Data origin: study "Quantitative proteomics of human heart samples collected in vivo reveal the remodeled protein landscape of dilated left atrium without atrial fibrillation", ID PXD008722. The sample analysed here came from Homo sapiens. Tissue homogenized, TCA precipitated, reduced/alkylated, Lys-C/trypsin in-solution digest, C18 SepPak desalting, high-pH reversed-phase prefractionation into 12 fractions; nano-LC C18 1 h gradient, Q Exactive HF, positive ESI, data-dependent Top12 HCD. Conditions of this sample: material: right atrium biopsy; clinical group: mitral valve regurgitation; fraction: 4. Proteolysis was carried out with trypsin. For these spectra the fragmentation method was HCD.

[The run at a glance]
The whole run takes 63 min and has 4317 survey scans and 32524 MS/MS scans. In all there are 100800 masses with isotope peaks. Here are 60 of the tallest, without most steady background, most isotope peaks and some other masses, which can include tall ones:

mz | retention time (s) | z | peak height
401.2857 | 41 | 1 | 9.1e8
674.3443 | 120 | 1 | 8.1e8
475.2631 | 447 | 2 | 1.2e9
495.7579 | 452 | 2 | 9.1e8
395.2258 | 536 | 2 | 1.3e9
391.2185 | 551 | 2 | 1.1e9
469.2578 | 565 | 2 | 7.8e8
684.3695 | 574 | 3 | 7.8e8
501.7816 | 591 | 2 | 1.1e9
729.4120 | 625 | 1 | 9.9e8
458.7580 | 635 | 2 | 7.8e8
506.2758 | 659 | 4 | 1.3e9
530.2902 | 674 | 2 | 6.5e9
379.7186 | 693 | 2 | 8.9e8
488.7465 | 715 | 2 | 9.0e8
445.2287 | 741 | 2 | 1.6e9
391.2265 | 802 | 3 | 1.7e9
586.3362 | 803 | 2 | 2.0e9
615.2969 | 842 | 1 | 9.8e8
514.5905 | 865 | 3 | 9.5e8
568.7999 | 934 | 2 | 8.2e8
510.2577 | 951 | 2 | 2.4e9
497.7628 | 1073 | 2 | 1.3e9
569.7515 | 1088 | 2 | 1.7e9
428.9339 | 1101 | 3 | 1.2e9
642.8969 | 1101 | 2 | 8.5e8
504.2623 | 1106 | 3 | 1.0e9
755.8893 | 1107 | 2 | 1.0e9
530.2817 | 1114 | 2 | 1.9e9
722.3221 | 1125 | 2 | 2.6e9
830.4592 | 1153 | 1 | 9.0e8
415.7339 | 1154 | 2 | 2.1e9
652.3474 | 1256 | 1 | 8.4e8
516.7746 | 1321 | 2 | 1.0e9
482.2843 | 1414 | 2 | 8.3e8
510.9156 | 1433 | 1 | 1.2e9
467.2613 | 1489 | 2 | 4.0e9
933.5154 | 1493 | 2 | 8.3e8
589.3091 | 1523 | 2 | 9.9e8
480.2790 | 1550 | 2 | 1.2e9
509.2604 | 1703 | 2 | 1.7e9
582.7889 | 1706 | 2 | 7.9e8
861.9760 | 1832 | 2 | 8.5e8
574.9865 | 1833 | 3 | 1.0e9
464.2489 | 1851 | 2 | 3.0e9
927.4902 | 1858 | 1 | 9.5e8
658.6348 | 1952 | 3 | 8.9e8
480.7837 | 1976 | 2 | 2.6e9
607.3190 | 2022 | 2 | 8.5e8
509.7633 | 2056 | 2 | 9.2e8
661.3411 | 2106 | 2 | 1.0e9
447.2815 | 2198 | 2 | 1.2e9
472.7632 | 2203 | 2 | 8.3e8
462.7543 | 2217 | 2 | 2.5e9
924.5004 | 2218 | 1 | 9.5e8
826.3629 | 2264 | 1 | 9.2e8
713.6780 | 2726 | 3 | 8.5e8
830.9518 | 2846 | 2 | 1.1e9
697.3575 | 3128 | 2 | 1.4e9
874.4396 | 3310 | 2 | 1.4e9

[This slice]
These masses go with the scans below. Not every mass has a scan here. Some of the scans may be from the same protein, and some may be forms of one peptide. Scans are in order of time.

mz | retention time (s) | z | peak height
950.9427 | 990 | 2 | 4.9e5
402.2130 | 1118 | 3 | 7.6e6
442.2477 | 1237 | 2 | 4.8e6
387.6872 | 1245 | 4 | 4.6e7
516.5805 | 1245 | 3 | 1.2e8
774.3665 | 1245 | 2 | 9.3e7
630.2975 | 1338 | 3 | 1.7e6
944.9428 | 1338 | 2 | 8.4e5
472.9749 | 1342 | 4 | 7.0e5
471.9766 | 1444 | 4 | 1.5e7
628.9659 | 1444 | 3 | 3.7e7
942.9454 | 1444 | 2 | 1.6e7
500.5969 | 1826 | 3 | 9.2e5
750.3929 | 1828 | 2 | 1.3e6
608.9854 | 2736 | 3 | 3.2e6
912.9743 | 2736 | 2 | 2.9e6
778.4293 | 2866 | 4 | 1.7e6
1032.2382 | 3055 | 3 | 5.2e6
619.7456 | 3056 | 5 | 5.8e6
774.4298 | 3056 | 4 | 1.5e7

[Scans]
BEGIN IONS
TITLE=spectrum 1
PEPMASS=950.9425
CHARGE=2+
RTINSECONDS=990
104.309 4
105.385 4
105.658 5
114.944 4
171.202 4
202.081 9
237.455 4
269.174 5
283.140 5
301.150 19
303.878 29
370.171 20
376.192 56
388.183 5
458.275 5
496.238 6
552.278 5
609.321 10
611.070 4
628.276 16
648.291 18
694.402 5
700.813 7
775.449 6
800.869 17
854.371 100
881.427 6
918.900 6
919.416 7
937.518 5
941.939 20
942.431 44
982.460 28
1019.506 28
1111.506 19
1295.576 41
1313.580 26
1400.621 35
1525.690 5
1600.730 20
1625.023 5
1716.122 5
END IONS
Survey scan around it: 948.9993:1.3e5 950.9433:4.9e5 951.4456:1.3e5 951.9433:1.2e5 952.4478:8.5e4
Top candidate: NSVSLSW(+15.99)EKPEHDGGSR (high)
From: Titin (TTN, Q8WZ42)
Annotation:
202.081	b2
283.140	b3-H2O
301.150	b3
370.171	b4-H2O
376.192	y4
388.183	b4
628.276	y6
648.291	y11-H2O 2+
700.813	y12 2+
800.869	y14 2+
854.371	y8
919.416	b8
941.939	parent-H2O 2+
942.431	parent-NH3 2+
982.460	y9
1111.506	y10
1295.576	y11-H2O
1313.580	y11
1400.621	y12
1525.690	b13
1600.730	y14

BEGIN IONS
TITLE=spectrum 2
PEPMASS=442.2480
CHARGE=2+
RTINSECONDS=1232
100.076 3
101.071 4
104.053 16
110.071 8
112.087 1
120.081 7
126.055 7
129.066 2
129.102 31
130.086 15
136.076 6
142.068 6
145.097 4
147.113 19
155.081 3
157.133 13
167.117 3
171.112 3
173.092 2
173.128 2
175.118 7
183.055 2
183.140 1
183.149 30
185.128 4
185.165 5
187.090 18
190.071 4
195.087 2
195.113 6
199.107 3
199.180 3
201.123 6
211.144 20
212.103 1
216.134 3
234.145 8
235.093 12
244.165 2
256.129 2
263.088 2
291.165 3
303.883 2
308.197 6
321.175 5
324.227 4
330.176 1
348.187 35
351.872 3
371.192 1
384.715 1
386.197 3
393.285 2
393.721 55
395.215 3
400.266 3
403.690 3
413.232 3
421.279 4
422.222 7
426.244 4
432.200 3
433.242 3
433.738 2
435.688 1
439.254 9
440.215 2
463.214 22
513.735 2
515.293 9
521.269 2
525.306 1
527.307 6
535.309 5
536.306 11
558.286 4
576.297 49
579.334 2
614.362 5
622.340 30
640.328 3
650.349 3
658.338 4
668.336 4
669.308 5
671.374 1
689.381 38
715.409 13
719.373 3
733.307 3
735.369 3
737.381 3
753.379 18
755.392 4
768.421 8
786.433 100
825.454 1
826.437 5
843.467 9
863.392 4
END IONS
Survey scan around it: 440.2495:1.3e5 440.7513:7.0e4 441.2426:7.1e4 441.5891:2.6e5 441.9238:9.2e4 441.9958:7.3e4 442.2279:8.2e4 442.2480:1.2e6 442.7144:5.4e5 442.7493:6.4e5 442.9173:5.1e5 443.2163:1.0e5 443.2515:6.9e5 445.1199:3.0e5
Top candidate: PPLLDGGSK (very high)
From: Titin (TTN, Q8WZ42)
Annotation:
129.102	y1-H2O
130.086	y1-NH3
147.113	y1
167.117	a2
183.149	PL-CO internal
195.113	b2
211.144	PL internal
216.134	y2-H2O
234.145	y2
291.165	y3
308.197	b3
324.227	PLL internal
330.176	y4-H2O
348.187	y4
384.715	y8-H2O 2+
393.285	a4
393.721	y8 2+
421.279	b4
433.242	parent-H2O 2+
433.738	parent-NH3 2+
439.254	PLLD internal
463.214	y5
536.306	b5
558.286	y6-H2O
576.297	y6
650.349	b7
671.374	y7-H2O
689.381	y7
719.373	b8-H2O
737.381	b8
768.421	y8-H2O
786.433	y8

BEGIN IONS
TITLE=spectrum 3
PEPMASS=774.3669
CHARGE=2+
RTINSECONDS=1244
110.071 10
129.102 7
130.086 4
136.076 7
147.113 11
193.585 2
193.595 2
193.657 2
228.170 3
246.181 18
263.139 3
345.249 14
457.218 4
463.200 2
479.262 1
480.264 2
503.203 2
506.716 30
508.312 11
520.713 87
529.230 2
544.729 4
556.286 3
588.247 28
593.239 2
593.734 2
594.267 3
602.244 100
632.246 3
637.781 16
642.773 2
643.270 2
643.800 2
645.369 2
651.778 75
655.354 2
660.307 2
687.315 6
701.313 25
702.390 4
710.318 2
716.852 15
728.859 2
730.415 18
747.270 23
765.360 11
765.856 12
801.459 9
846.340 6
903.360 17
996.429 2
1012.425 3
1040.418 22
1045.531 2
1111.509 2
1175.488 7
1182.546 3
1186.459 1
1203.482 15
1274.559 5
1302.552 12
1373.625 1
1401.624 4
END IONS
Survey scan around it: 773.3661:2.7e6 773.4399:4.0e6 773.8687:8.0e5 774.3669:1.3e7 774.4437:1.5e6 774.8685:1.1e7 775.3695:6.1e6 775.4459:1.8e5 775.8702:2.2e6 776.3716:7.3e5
Top candidate: DAC(+57.02)REDVGHYVVK (very high)
From: Titin (TTN, Q8WZ42)
Annotation:
110.071	Imm-H
129.102	y1-H2O
130.086	y1-NH3
136.076	Imm-Y
147.113	y1
228.170	y2-H2O
246.181	y2
263.139	YV internal
345.249	y3
457.218	VGHY internal
503.203	b4
508.312	y4
520.713	b9 2+
593.239	b10-H2O 2+
593.734	b10-NH3 2+
602.244	b10 2+
632.246	b5
642.773	b11-H2O 2+
643.270	b11-NH3 2+
645.369	y5
651.778	b11 2+
701.313	b12 2+
702.390	y6
716.852	y12 2+
747.270	b6
765.360	parent-H2O 2+
765.856	parent-NH3 2+
801.459	y7
846.340	b7
903.360	b8
1012.425	a9
1040.418	b9
1045.531	y9
1175.488	a10
1186.459	b10-NH3
1203.482	b10
1274.559	a11
1302.552	b11
1373.625	a12
1401.624	b12

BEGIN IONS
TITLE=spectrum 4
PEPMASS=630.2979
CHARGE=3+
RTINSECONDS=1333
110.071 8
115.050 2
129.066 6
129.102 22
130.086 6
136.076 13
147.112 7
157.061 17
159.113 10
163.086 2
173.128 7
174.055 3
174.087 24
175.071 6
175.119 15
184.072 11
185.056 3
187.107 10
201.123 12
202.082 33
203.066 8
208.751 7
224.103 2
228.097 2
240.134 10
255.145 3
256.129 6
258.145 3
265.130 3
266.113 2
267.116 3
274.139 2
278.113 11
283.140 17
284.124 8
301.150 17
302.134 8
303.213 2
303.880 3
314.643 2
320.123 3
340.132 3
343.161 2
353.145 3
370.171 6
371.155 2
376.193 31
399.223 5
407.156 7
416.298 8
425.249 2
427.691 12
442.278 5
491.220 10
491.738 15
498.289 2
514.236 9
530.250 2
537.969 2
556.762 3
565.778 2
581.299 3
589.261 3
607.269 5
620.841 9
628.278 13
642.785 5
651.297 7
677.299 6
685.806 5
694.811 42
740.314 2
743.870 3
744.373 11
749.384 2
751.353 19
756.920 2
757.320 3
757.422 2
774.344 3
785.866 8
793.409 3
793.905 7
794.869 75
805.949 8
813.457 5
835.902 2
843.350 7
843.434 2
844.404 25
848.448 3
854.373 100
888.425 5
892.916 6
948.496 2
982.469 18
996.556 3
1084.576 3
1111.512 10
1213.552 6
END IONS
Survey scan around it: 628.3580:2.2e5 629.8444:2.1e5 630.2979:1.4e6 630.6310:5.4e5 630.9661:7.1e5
Against scan 1, this peptide measures about 12.00 Da lighter. Shared peaks include that scan's b2, b3, y4, y6, y8, y9 and y10. Shifted by that mass, divided by the ion's charge: scan 1's y12 2+ to 694.811, y14 2+ to 794.869.
Top candidate: NSVSLSW(+3.99)EKPEHDGGSR (high)
From: Titin (TTN, Q8WZ42)
Annotation:
110.071	Imm-H
115.050	GG internal
159.113	SV-CO internal
173.128	SL-CO internal
174.087	a2
175.119	y1
184.072	b2-H2O
185.056	b2-NH3
187.107	SV internal
201.123	SL internal
202.082	b2
240.134	EK-H2O internal
256.129	SVS-H2O internal
258.145	EK internal
274.139	SVS internal
278.113	SW(+3.99) internal
283.140	b3-H2O
284.124	b3-NH3
301.150	b3
314.643	y6 2+
320.123	W(+3.99)E internal
370.171	b4-H2O
371.155	b4-NH3
376.193	y4
407.156	SW(+3.99)E internal
427.691	y8 2+
491.220	y5
491.738	y9 2+
530.250	y14 3+
628.278	y6
642.785	y11-NH3 2+
651.297	y11 2+
685.806	y12-H2O 2+
694.811	y12 2+
751.353	y13 2+
757.320	y7
785.866	b14 2+
794.869	y14 2+
844.404	y15 2+
854.373	y8
982.469	y9
1111.512	y10

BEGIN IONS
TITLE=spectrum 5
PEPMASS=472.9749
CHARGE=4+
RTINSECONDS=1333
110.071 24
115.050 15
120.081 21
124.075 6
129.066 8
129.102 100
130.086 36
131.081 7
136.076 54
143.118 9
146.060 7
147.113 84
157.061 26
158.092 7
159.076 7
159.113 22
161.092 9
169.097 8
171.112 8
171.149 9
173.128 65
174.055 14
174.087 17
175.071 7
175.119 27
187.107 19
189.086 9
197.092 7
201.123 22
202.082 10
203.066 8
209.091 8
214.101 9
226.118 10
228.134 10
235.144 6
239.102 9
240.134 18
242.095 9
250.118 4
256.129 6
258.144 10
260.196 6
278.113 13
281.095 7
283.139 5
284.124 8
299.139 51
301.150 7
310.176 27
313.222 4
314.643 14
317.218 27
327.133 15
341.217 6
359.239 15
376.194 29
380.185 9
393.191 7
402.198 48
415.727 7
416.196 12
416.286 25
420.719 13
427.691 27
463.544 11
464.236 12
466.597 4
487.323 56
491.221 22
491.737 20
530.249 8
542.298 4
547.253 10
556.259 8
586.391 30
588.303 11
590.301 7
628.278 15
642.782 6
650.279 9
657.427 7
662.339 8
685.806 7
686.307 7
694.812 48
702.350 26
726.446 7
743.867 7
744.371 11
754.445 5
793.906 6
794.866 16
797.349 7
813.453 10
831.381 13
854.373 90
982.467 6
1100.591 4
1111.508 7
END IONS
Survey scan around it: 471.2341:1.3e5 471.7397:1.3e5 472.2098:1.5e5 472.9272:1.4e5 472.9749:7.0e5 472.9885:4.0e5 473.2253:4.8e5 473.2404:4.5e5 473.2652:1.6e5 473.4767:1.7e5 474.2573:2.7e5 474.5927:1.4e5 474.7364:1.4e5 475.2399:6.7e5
The same neutral mass as scan 4, at another charge and at about the same time. The peaks in common include scan 4's y8, y8 2+, y9, y9 2+, y10, y12 2+, y14 2+ and y14 3+.
Top candidate: NSVSLSW(+3.99)EKPEHDGGSR (high)
From: Titin (TTN, Q8WZ42)
Annotation:
110.071	Imm-H
158.092	y1-NH3
174.087	a2
175.119	y1
202.082	b2
283.139	b3-H2O
284.124	b3-NH3
301.150	b3
314.643	y6 2+
376.194	y4
427.691	y8 2+
463.544	y12 3+
491.221	y5
491.737	y9 2+
530.249	y14 3+
547.253	y10-H2O 2+
556.259	y10 2+
588.303	b6
628.278	y6
642.782	y11-NH3 2+
685.806	y12-H2O 2+
686.307	y12-H2O 2+ isotope
694.812	y12 2+
794.866	y14 2+
854.373	y8
982.467	y9
1111.508	y10

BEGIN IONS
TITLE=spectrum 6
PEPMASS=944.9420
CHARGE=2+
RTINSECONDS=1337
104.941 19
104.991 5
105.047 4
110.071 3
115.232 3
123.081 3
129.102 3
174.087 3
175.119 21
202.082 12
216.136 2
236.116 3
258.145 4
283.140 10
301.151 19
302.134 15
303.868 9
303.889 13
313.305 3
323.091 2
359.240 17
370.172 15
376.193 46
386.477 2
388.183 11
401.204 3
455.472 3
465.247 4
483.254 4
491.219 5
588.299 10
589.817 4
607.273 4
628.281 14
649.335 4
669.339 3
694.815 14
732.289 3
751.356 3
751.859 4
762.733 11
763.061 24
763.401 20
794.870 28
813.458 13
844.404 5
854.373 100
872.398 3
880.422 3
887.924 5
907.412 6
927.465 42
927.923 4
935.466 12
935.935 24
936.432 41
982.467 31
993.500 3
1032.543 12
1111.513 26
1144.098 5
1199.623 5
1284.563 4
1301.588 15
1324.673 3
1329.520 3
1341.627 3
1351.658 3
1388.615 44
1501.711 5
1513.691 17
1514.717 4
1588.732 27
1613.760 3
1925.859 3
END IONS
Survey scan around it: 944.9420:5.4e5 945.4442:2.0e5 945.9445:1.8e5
The same neutral mass as scan 5, in a different charge state and at about the same time. The peaks in common include that scan's y4, y5, y6, y8, y9, y10, y12 2+ and y14 2+.
Top candidate: NSVSLSW(+3.99)EKPEHDGGSR (high)
From: Titin (TTN, Q8WZ42)
Annotation:
110.071	Imm-H
174.087	a2
175.119	y1
202.082	b2
258.145	EK internal
283.140	b3-H2O
301.151	b3
370.172	b4-H2O
376.193	y4
388.183	b4
483.254	b5-H2O
491.219	y5
588.299	b6
628.281	y6
694.815	y12 2+
751.356	y13 2+
751.859	y13 2+ isotope
794.870	y14 2+
844.404	y15 2+
854.373	y8
887.924	y16 2+
907.412	b8
935.935	parent-H2O 2+
936.432	parent-NH3 2+
982.467	y9
1111.513	y10
1284.563	y11-NH3
1301.588	y11
1388.615	y12
1501.711	y13
1513.691	b13
1588.732	y14

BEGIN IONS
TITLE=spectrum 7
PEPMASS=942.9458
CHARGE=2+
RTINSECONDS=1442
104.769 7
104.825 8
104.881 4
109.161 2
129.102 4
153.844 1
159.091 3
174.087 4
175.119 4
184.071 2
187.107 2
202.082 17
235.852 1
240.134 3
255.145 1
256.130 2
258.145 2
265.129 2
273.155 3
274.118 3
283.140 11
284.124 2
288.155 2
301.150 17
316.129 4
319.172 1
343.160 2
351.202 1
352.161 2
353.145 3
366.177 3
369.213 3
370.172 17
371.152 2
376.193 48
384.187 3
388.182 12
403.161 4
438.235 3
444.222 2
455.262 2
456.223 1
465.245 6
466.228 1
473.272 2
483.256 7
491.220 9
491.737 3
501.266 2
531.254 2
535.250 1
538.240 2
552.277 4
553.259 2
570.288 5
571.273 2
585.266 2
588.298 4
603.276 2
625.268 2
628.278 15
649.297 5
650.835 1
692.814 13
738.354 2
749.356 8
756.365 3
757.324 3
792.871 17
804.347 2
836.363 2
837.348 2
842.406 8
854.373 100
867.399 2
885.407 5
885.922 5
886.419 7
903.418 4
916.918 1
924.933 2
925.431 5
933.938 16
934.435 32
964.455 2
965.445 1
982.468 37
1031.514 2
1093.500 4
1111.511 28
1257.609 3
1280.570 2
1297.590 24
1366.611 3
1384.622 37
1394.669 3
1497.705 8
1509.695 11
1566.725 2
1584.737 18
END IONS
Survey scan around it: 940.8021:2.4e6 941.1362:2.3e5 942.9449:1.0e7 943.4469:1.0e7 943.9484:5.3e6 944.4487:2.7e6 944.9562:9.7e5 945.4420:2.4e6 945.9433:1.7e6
Against scan 6, the neutral mass is about 3.99 Da lighter. Recurring here: that scan's b6, y1, y4, y5, y6, y8, y9 and y10. Shifted by that mass, divided by the ion's charge: that scan's b8 to 903.418, b13 to 1509.695, y11 to 1297.590, y12 to 1384.622, y12 2+ to 692.814.
Top candidate: NSVSLSWEKPEHDGGSR (very high)
From: Titin (TTN, Q8WZ42)
Annotation:
159.091	Imm-W
174.087	a2
175.119	y1
184.071	b2-H2O
187.107	SV internal
202.082	b2
240.134	EK-H2O internal
258.145	EK internal
273.155	a3
274.118	SW internal
283.140	b3-H2O
284.124	b3-NH3
288.155	SLS internal
301.150	b3
316.129	WE internal
319.172	y3
370.172	b4-H2O
371.152	b4-NH3
376.193	y4
388.182	b4
403.161	SWE internal
444.222	WEK internal
473.272	a5
483.256	b5-H2O
491.220	y5
491.737	y9 2+
501.266	b5
531.254	SWEK internal
570.288	b6-H2O
571.273	b6-NH3
588.298	b6
628.278	y6
649.297	y11 2+
692.814	y12 2+
749.356	y13 2+
756.365	b7-H2O
757.324	y7
792.871	y14 2+
836.363	y8-H2O
837.348	y8-NH3
842.406	y15 2+
854.373	y8
885.407	b8-H2O
885.922	y16 2+
886.419	y16 2+ isotope
903.418	b8
933.938	parent-H2O 2+
934.435	parent-NH3 2+
964.455	y9-H2O
965.445	y9-NH3
982.468	y9
1031.514	b9
1093.500	y10-H2O
1111.511	y10
1257.609	b11
1280.570	y11-NH3
1297.590	y11
1366.611	y12-H2O
1384.622	y12
1394.669	b12
1497.705	y13
1509.695	b13
1566.725	b14
1584.737	y14

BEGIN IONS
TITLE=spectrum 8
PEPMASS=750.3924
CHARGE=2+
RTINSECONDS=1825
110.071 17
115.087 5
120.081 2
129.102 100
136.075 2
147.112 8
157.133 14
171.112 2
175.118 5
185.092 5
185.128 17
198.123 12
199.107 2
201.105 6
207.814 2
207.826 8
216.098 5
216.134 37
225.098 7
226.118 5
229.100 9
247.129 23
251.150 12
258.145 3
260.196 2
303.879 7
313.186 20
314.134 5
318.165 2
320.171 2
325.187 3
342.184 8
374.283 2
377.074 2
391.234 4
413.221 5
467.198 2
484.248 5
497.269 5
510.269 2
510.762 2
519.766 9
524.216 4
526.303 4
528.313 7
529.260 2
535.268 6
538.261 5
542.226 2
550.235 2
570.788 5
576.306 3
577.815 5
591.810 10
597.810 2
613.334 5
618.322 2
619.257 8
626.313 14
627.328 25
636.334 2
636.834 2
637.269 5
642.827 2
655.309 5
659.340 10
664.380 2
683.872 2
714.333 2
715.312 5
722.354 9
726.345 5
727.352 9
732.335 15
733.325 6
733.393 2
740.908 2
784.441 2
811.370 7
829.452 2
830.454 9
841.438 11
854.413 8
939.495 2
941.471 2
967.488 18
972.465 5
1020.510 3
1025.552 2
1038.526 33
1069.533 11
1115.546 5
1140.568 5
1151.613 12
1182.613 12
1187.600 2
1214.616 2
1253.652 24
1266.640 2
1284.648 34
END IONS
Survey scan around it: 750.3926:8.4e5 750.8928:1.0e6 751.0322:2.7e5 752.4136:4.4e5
Top candidate: SKPSKPSEPMLALD (very high)
From: Titin (TTN, Q8WZ42)
Annotation:
198.123	b2-H2O
199.107	b2-NH3
216.134	b2
247.129	y2
313.186	b3
314.134	PSE internal
318.165	y3
342.184	PML internal
413.221	PMLA internal
497.269	PSKPS internal
526.303	PMLAL internal
528.313	b5
535.268	b10 2+
542.226	PSEPM internal
591.810	b11 2+
618.322	b12-H2O 2+
626.313	PSKPSE internal
627.328	b12 2+
642.827	y12 2+
655.309	PSEPML internal
659.340	y6
683.872	b13 2+
841.438	b8
972.465	y9
1069.533	b10
1182.613	b11
1187.600	y11
1253.652	b12
1266.640	y12-H2O
1284.648	y12

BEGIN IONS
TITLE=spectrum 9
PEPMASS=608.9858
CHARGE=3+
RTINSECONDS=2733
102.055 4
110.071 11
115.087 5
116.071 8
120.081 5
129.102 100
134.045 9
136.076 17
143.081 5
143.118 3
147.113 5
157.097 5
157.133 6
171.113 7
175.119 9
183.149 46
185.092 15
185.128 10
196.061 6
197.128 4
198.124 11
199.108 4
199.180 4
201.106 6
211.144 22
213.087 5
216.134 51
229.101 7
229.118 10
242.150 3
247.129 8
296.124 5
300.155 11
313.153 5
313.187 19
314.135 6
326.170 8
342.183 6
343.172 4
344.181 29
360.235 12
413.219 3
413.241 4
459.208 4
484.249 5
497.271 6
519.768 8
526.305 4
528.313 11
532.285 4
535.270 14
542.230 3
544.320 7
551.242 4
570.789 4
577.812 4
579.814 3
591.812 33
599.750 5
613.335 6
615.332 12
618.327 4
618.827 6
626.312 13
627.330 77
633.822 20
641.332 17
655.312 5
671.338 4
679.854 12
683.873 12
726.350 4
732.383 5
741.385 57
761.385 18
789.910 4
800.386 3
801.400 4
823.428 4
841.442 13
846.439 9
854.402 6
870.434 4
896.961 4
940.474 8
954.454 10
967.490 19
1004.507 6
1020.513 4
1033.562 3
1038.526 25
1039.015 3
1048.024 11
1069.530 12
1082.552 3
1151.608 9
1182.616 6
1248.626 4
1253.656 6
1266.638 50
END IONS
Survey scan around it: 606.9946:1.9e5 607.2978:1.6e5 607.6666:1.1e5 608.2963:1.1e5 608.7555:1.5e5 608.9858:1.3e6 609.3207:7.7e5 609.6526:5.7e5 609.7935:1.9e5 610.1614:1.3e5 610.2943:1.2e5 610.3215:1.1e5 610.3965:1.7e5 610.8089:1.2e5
Relative to scan 8, the neutral mass is about 325.17 Da heavier. Recurring here: scan 8's b10, b10 2+, b11, b11 2+, b12, b12 2+, b13 2+ and y2.
Top candidate: SKPSKPSEPMLALDPID (very high)
From: Titin (TTN, Q8WZ42)
Annotation:
102.055	Imm-E
134.045	y1
157.097	b3 2+
198.124	b2-H2O
199.108	b2-NH3
216.134	b2
229.118	y2-H2O
247.129	y2
296.124	PSE-H2O internal
300.155	ALD internal
313.187	b3
314.135	PSE internal
326.170	y3-H2O
342.183	PML internal
344.181	y3
413.219	PMLA internal
413.241	LALD internal
459.208	y4
497.271	PSKPS internal
526.305	PMLAL internal
528.313	b5
535.270	b10 2+
542.230	PSEPM internal
591.812	b11 2+
618.327	b12-H2O 2+
618.827	b12-H2O 2+ isotope
626.312	PSKPSE internal
627.330	b12 2+
641.332	PMLALD internal
655.312	PSEPML internal
683.873	b13 2+
732.383	b14-H2O 2+
741.385	b14 2+
789.910	b15 2+
823.428	b8-H2O
841.442	b8
1069.530	b10
1182.616	b11
1253.656	b12

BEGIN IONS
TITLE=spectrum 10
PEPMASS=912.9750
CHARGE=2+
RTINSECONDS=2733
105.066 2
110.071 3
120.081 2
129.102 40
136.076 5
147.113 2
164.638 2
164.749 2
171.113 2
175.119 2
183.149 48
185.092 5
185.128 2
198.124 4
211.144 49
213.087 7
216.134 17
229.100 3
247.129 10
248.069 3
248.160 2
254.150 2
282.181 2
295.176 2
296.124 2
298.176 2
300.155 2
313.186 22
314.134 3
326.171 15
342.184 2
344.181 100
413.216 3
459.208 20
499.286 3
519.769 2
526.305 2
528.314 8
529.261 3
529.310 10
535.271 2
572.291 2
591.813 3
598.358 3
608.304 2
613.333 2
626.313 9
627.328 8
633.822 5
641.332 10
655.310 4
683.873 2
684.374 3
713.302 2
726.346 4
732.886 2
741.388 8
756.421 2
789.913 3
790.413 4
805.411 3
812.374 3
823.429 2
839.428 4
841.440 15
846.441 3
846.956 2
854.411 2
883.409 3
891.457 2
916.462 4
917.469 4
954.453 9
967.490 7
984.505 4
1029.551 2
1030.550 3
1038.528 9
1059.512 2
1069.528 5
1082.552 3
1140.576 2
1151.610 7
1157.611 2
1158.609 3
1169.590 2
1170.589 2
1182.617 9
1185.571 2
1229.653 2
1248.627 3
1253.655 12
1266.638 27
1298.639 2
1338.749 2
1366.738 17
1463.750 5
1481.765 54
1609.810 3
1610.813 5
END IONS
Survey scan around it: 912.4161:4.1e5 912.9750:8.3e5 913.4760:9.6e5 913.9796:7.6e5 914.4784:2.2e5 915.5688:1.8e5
Same neutral mass as scan 9, at another charge and at about the same time. The peaks in common include that scan's b12, b12 2+, b13 2+, b14 2+, b15 2+, y2, y3 and y4.
Top candidate: SKPSKPSEPMLALDPID (very high)
From: Titin (TTN, Q8WZ42)
Annotation:
183.149	PI-CO internal
185.092	PS internal
185.128	LA internal
198.124	b2-H2O
211.144	PI internal
213.087	DP internal
216.134	b2
229.100	PM internal
247.129	y2
295.176	b3-H2O
296.124	PSE-H2O internal
300.155	ALD internal
313.186	b3
314.134	PSE internal
326.171	y3-H2O
342.184	PML internal
344.181	y3
459.208	y4
526.305	PMLAL internal
528.314	b5
535.271	b10 2+
572.291	y5
591.813	b11 2+
626.313	PSKPSE internal
627.328	b12 2+
641.332	PMLALD internal
655.310	PSEPML internal
683.873	b13 2+
684.374	b13 2+ isotope
741.388	b14 2+
789.913	b15 2+
790.413	b15 2+ isotope
805.411	y15 2+
823.429	b8-H2O
841.440	b8
984.505	y9
1069.528	b10
1182.617	b11
1253.655	b12
1338.749	a13
1366.738	b13
1463.750	b14-H2O
1481.765	b14
1609.810	y15
1610.813	y15 isotope

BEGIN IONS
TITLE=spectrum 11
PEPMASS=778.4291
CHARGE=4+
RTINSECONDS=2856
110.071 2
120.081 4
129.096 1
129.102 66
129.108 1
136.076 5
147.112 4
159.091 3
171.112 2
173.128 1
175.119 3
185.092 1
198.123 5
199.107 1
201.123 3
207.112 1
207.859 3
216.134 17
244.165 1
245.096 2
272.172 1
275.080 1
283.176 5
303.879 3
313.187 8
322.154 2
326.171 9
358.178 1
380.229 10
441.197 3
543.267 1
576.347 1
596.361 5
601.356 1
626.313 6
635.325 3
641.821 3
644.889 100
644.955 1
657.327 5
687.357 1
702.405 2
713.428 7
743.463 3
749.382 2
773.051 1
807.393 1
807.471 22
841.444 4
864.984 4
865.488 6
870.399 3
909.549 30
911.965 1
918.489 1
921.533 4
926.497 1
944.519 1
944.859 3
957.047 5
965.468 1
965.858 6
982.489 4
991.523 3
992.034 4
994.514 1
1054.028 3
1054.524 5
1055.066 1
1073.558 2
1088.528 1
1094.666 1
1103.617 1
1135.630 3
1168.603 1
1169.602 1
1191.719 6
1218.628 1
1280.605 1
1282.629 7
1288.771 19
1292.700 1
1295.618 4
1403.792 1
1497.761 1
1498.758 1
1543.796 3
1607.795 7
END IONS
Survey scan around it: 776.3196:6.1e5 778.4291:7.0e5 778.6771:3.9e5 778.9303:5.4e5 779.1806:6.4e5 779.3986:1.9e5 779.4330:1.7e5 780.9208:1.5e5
Relative to scan 9, this peptide measures about 1285.75 Da heavier. Recurring here: that scan's b2, b3 and b8.
Top candidate: SKPSKPSEPM(+15.99)LALDPIDPPGKPVPLNITR (very high)
From: Titin (TTN, Q8WZ42)
Annotation:
175.119	y1
185.092	PS internal
198.123	b2-H2O
199.107	b2-NH3
216.134	b2
245.096	PM(+15.99) internal
283.176	PGK internal
313.187	b3
326.171	LDP internal
358.178	PM(+15.99)L internal
380.229	PPGK internal
441.197	DPID internal
543.267	b10 2+
576.347	PPGKPV internal
596.361	y11 2+
626.313	PSKPSE internal
635.325	b12 2+
644.889	y12 2+
657.327	PM(+15.99)LALD internal
702.405	y13 2+
713.428	y6
749.382	b14 2+
807.471	y15 2+
841.444	b8
864.984	y16 2+
865.488	y16 2+ isotope
909.549	y8
911.965	b17 2+
921.533	y17 2+
957.047	y18 2+
965.858	y27 3+
1094.666	y10
1135.630	y21 2+
1191.719	y11
1288.771	y12
1403.792	y13
1497.761	b14
1498.758	b14 isotope

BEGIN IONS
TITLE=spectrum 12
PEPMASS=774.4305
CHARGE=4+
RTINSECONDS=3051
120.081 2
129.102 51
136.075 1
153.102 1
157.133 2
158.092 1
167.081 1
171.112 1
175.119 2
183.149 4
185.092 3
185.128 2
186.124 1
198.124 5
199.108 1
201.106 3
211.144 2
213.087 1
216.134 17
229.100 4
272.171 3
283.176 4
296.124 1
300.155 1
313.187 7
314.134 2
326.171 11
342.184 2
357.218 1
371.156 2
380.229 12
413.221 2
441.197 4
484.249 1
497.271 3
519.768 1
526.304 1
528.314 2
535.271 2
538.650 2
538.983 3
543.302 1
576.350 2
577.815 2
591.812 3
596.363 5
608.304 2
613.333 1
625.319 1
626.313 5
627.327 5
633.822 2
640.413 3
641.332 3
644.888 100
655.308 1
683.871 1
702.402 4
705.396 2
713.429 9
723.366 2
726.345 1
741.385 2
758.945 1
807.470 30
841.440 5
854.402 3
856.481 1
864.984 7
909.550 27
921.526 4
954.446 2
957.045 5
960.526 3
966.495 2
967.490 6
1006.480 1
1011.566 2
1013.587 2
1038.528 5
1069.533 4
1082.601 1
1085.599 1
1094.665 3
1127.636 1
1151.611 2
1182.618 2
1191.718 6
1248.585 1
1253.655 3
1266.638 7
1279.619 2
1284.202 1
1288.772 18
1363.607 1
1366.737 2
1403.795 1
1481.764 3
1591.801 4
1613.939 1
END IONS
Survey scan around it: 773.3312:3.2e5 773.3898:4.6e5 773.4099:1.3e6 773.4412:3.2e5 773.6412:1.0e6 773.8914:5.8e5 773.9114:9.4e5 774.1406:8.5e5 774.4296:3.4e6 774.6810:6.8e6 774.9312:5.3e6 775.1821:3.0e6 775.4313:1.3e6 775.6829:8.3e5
Compared with scan 11, the neutral mass is about 15.99 Da lighter. Shared peaks include that scan's y12, y12 2+, y13, y13 2+, y15 2+, y16 2+, y17 2+ and y18 2+. Moved by the same mass, divided by the ion's charge: that scan's b10 2+ to 535.271, b12 2+ to 627.327, b14 to 1481.764, b14 2+ to 741.385, y21 2+ to 1127.636.
Top candidate: SKPSKPSEPMLALDPIDPPGKPVPLNITR (very high)
From: Titin (TTN, Q8WZ42)
Annotation:
157.133	LA-CO internal
158.092	y1-NH3
167.081	PS-H2O internal
175.119	y1
183.149	PI-CO internal
185.092	PS internal
185.128	LA internal
186.124	y3-H2O 2+
198.124	b2-H2O
199.108	b2-NH3
201.106	PM-CO internal
211.144	PI internal
213.087	DP internal
216.134	b2
229.100	PM internal
283.176	PGK internal
296.124	PSE-H2O internal
300.155	ALD internal
313.187	b3
314.134	PSE internal
326.171	LDP internal
342.184	PML internal
357.218	y6 2+
380.229	PPGK internal
413.221	PMLA internal
441.197	DPID internal
497.271	PSKPS internal
526.304	PMLAL internal
528.314	b5
535.271	b10 2+
538.650	y15 3+
538.983	y15 3+ isotope
576.350	PPGKPV internal
591.812	b11 2+
596.363	y11 2+
626.313	PSKPSE internal
627.327	b12 2+
641.332	PMLALD internal
644.888	y12 2+
655.308	PSEPML internal
683.871	b13 2+
702.402	y13 2+
713.429	y6
741.385	b14 2+
758.945	y14 2+
807.470	y15 2+
841.440	b8
864.984	y16 2+
909.550	y8
921.526	y17 2+
957.045	y18 2+
960.526	y27 3+
1013.587	y19 2+
1069.533	b10
1094.665	y10
1127.636	y21 2+
1182.618	b11
1191.718	y11
1253.655	b12
1284.202	y24 2+
1288.772	y12
1366.737	b13
1403.795	y13
1481.764	b14
1613.939	y15

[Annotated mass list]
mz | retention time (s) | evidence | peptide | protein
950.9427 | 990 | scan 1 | NSVSLSW(+15.99)EKPEHDGGSR | TTN
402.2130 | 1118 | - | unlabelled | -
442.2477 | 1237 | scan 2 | PPLLDGGSK | TTN
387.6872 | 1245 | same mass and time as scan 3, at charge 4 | DAC(+57.02)REDVGHYVVK | TTN
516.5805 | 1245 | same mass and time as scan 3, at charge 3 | DAC(+57.02)REDVGHYVVK | TTN
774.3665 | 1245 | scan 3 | DAC(+57.02)REDVGHYVVK | TTN
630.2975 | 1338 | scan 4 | NSVSLSW(+3.99)EKPEHDGGSR | TTN
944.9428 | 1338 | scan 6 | NSVSLSW(+3.99)EKPEHDGGSR | TTN
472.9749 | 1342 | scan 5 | NSVSLSW(+3.99)EKPEHDGGSR | TTN
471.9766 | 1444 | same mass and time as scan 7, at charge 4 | NSVSLSWEKPEHDGGSR | TTN
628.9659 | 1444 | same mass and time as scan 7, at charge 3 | NSVSLSWEKPEHDGGSR | TTN
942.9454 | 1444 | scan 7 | NSVSLSWEKPEHDGGSR | TTN
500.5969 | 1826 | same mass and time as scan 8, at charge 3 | SKPSKPSEPMLALD | TTN
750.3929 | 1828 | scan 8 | SKPSKPSEPMLALD | TTN
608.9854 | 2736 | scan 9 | SKPSKPSEPMLALDPID | TTN
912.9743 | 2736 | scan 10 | SKPSKPSEPMLALDPID | TTN
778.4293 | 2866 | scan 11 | SKPSKPSEPM(+15.99)LALDPIDPPGKPVPLNITR | TTN
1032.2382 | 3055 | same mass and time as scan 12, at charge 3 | SKPSKPSEPMLALDPIDPPGKPVPLNITR | TTN
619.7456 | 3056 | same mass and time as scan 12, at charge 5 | SKPSKPSEPMLALDPIDPPGKPVPLNITR | TTN
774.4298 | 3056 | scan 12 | SKPSKPSEPMLALDPIDPPGKPVPLNITR | TTN

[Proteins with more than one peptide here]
- Scans 1, 2, 3, 4, 5, 6, 7, 8, 9, 10, 11 and 12: 6 peptides of Titin (TTN, Q8WZ42). These scans cover residues 22269-22297, 22901-22909, 22990-23006 and 23136-23148 of its 34350 residues.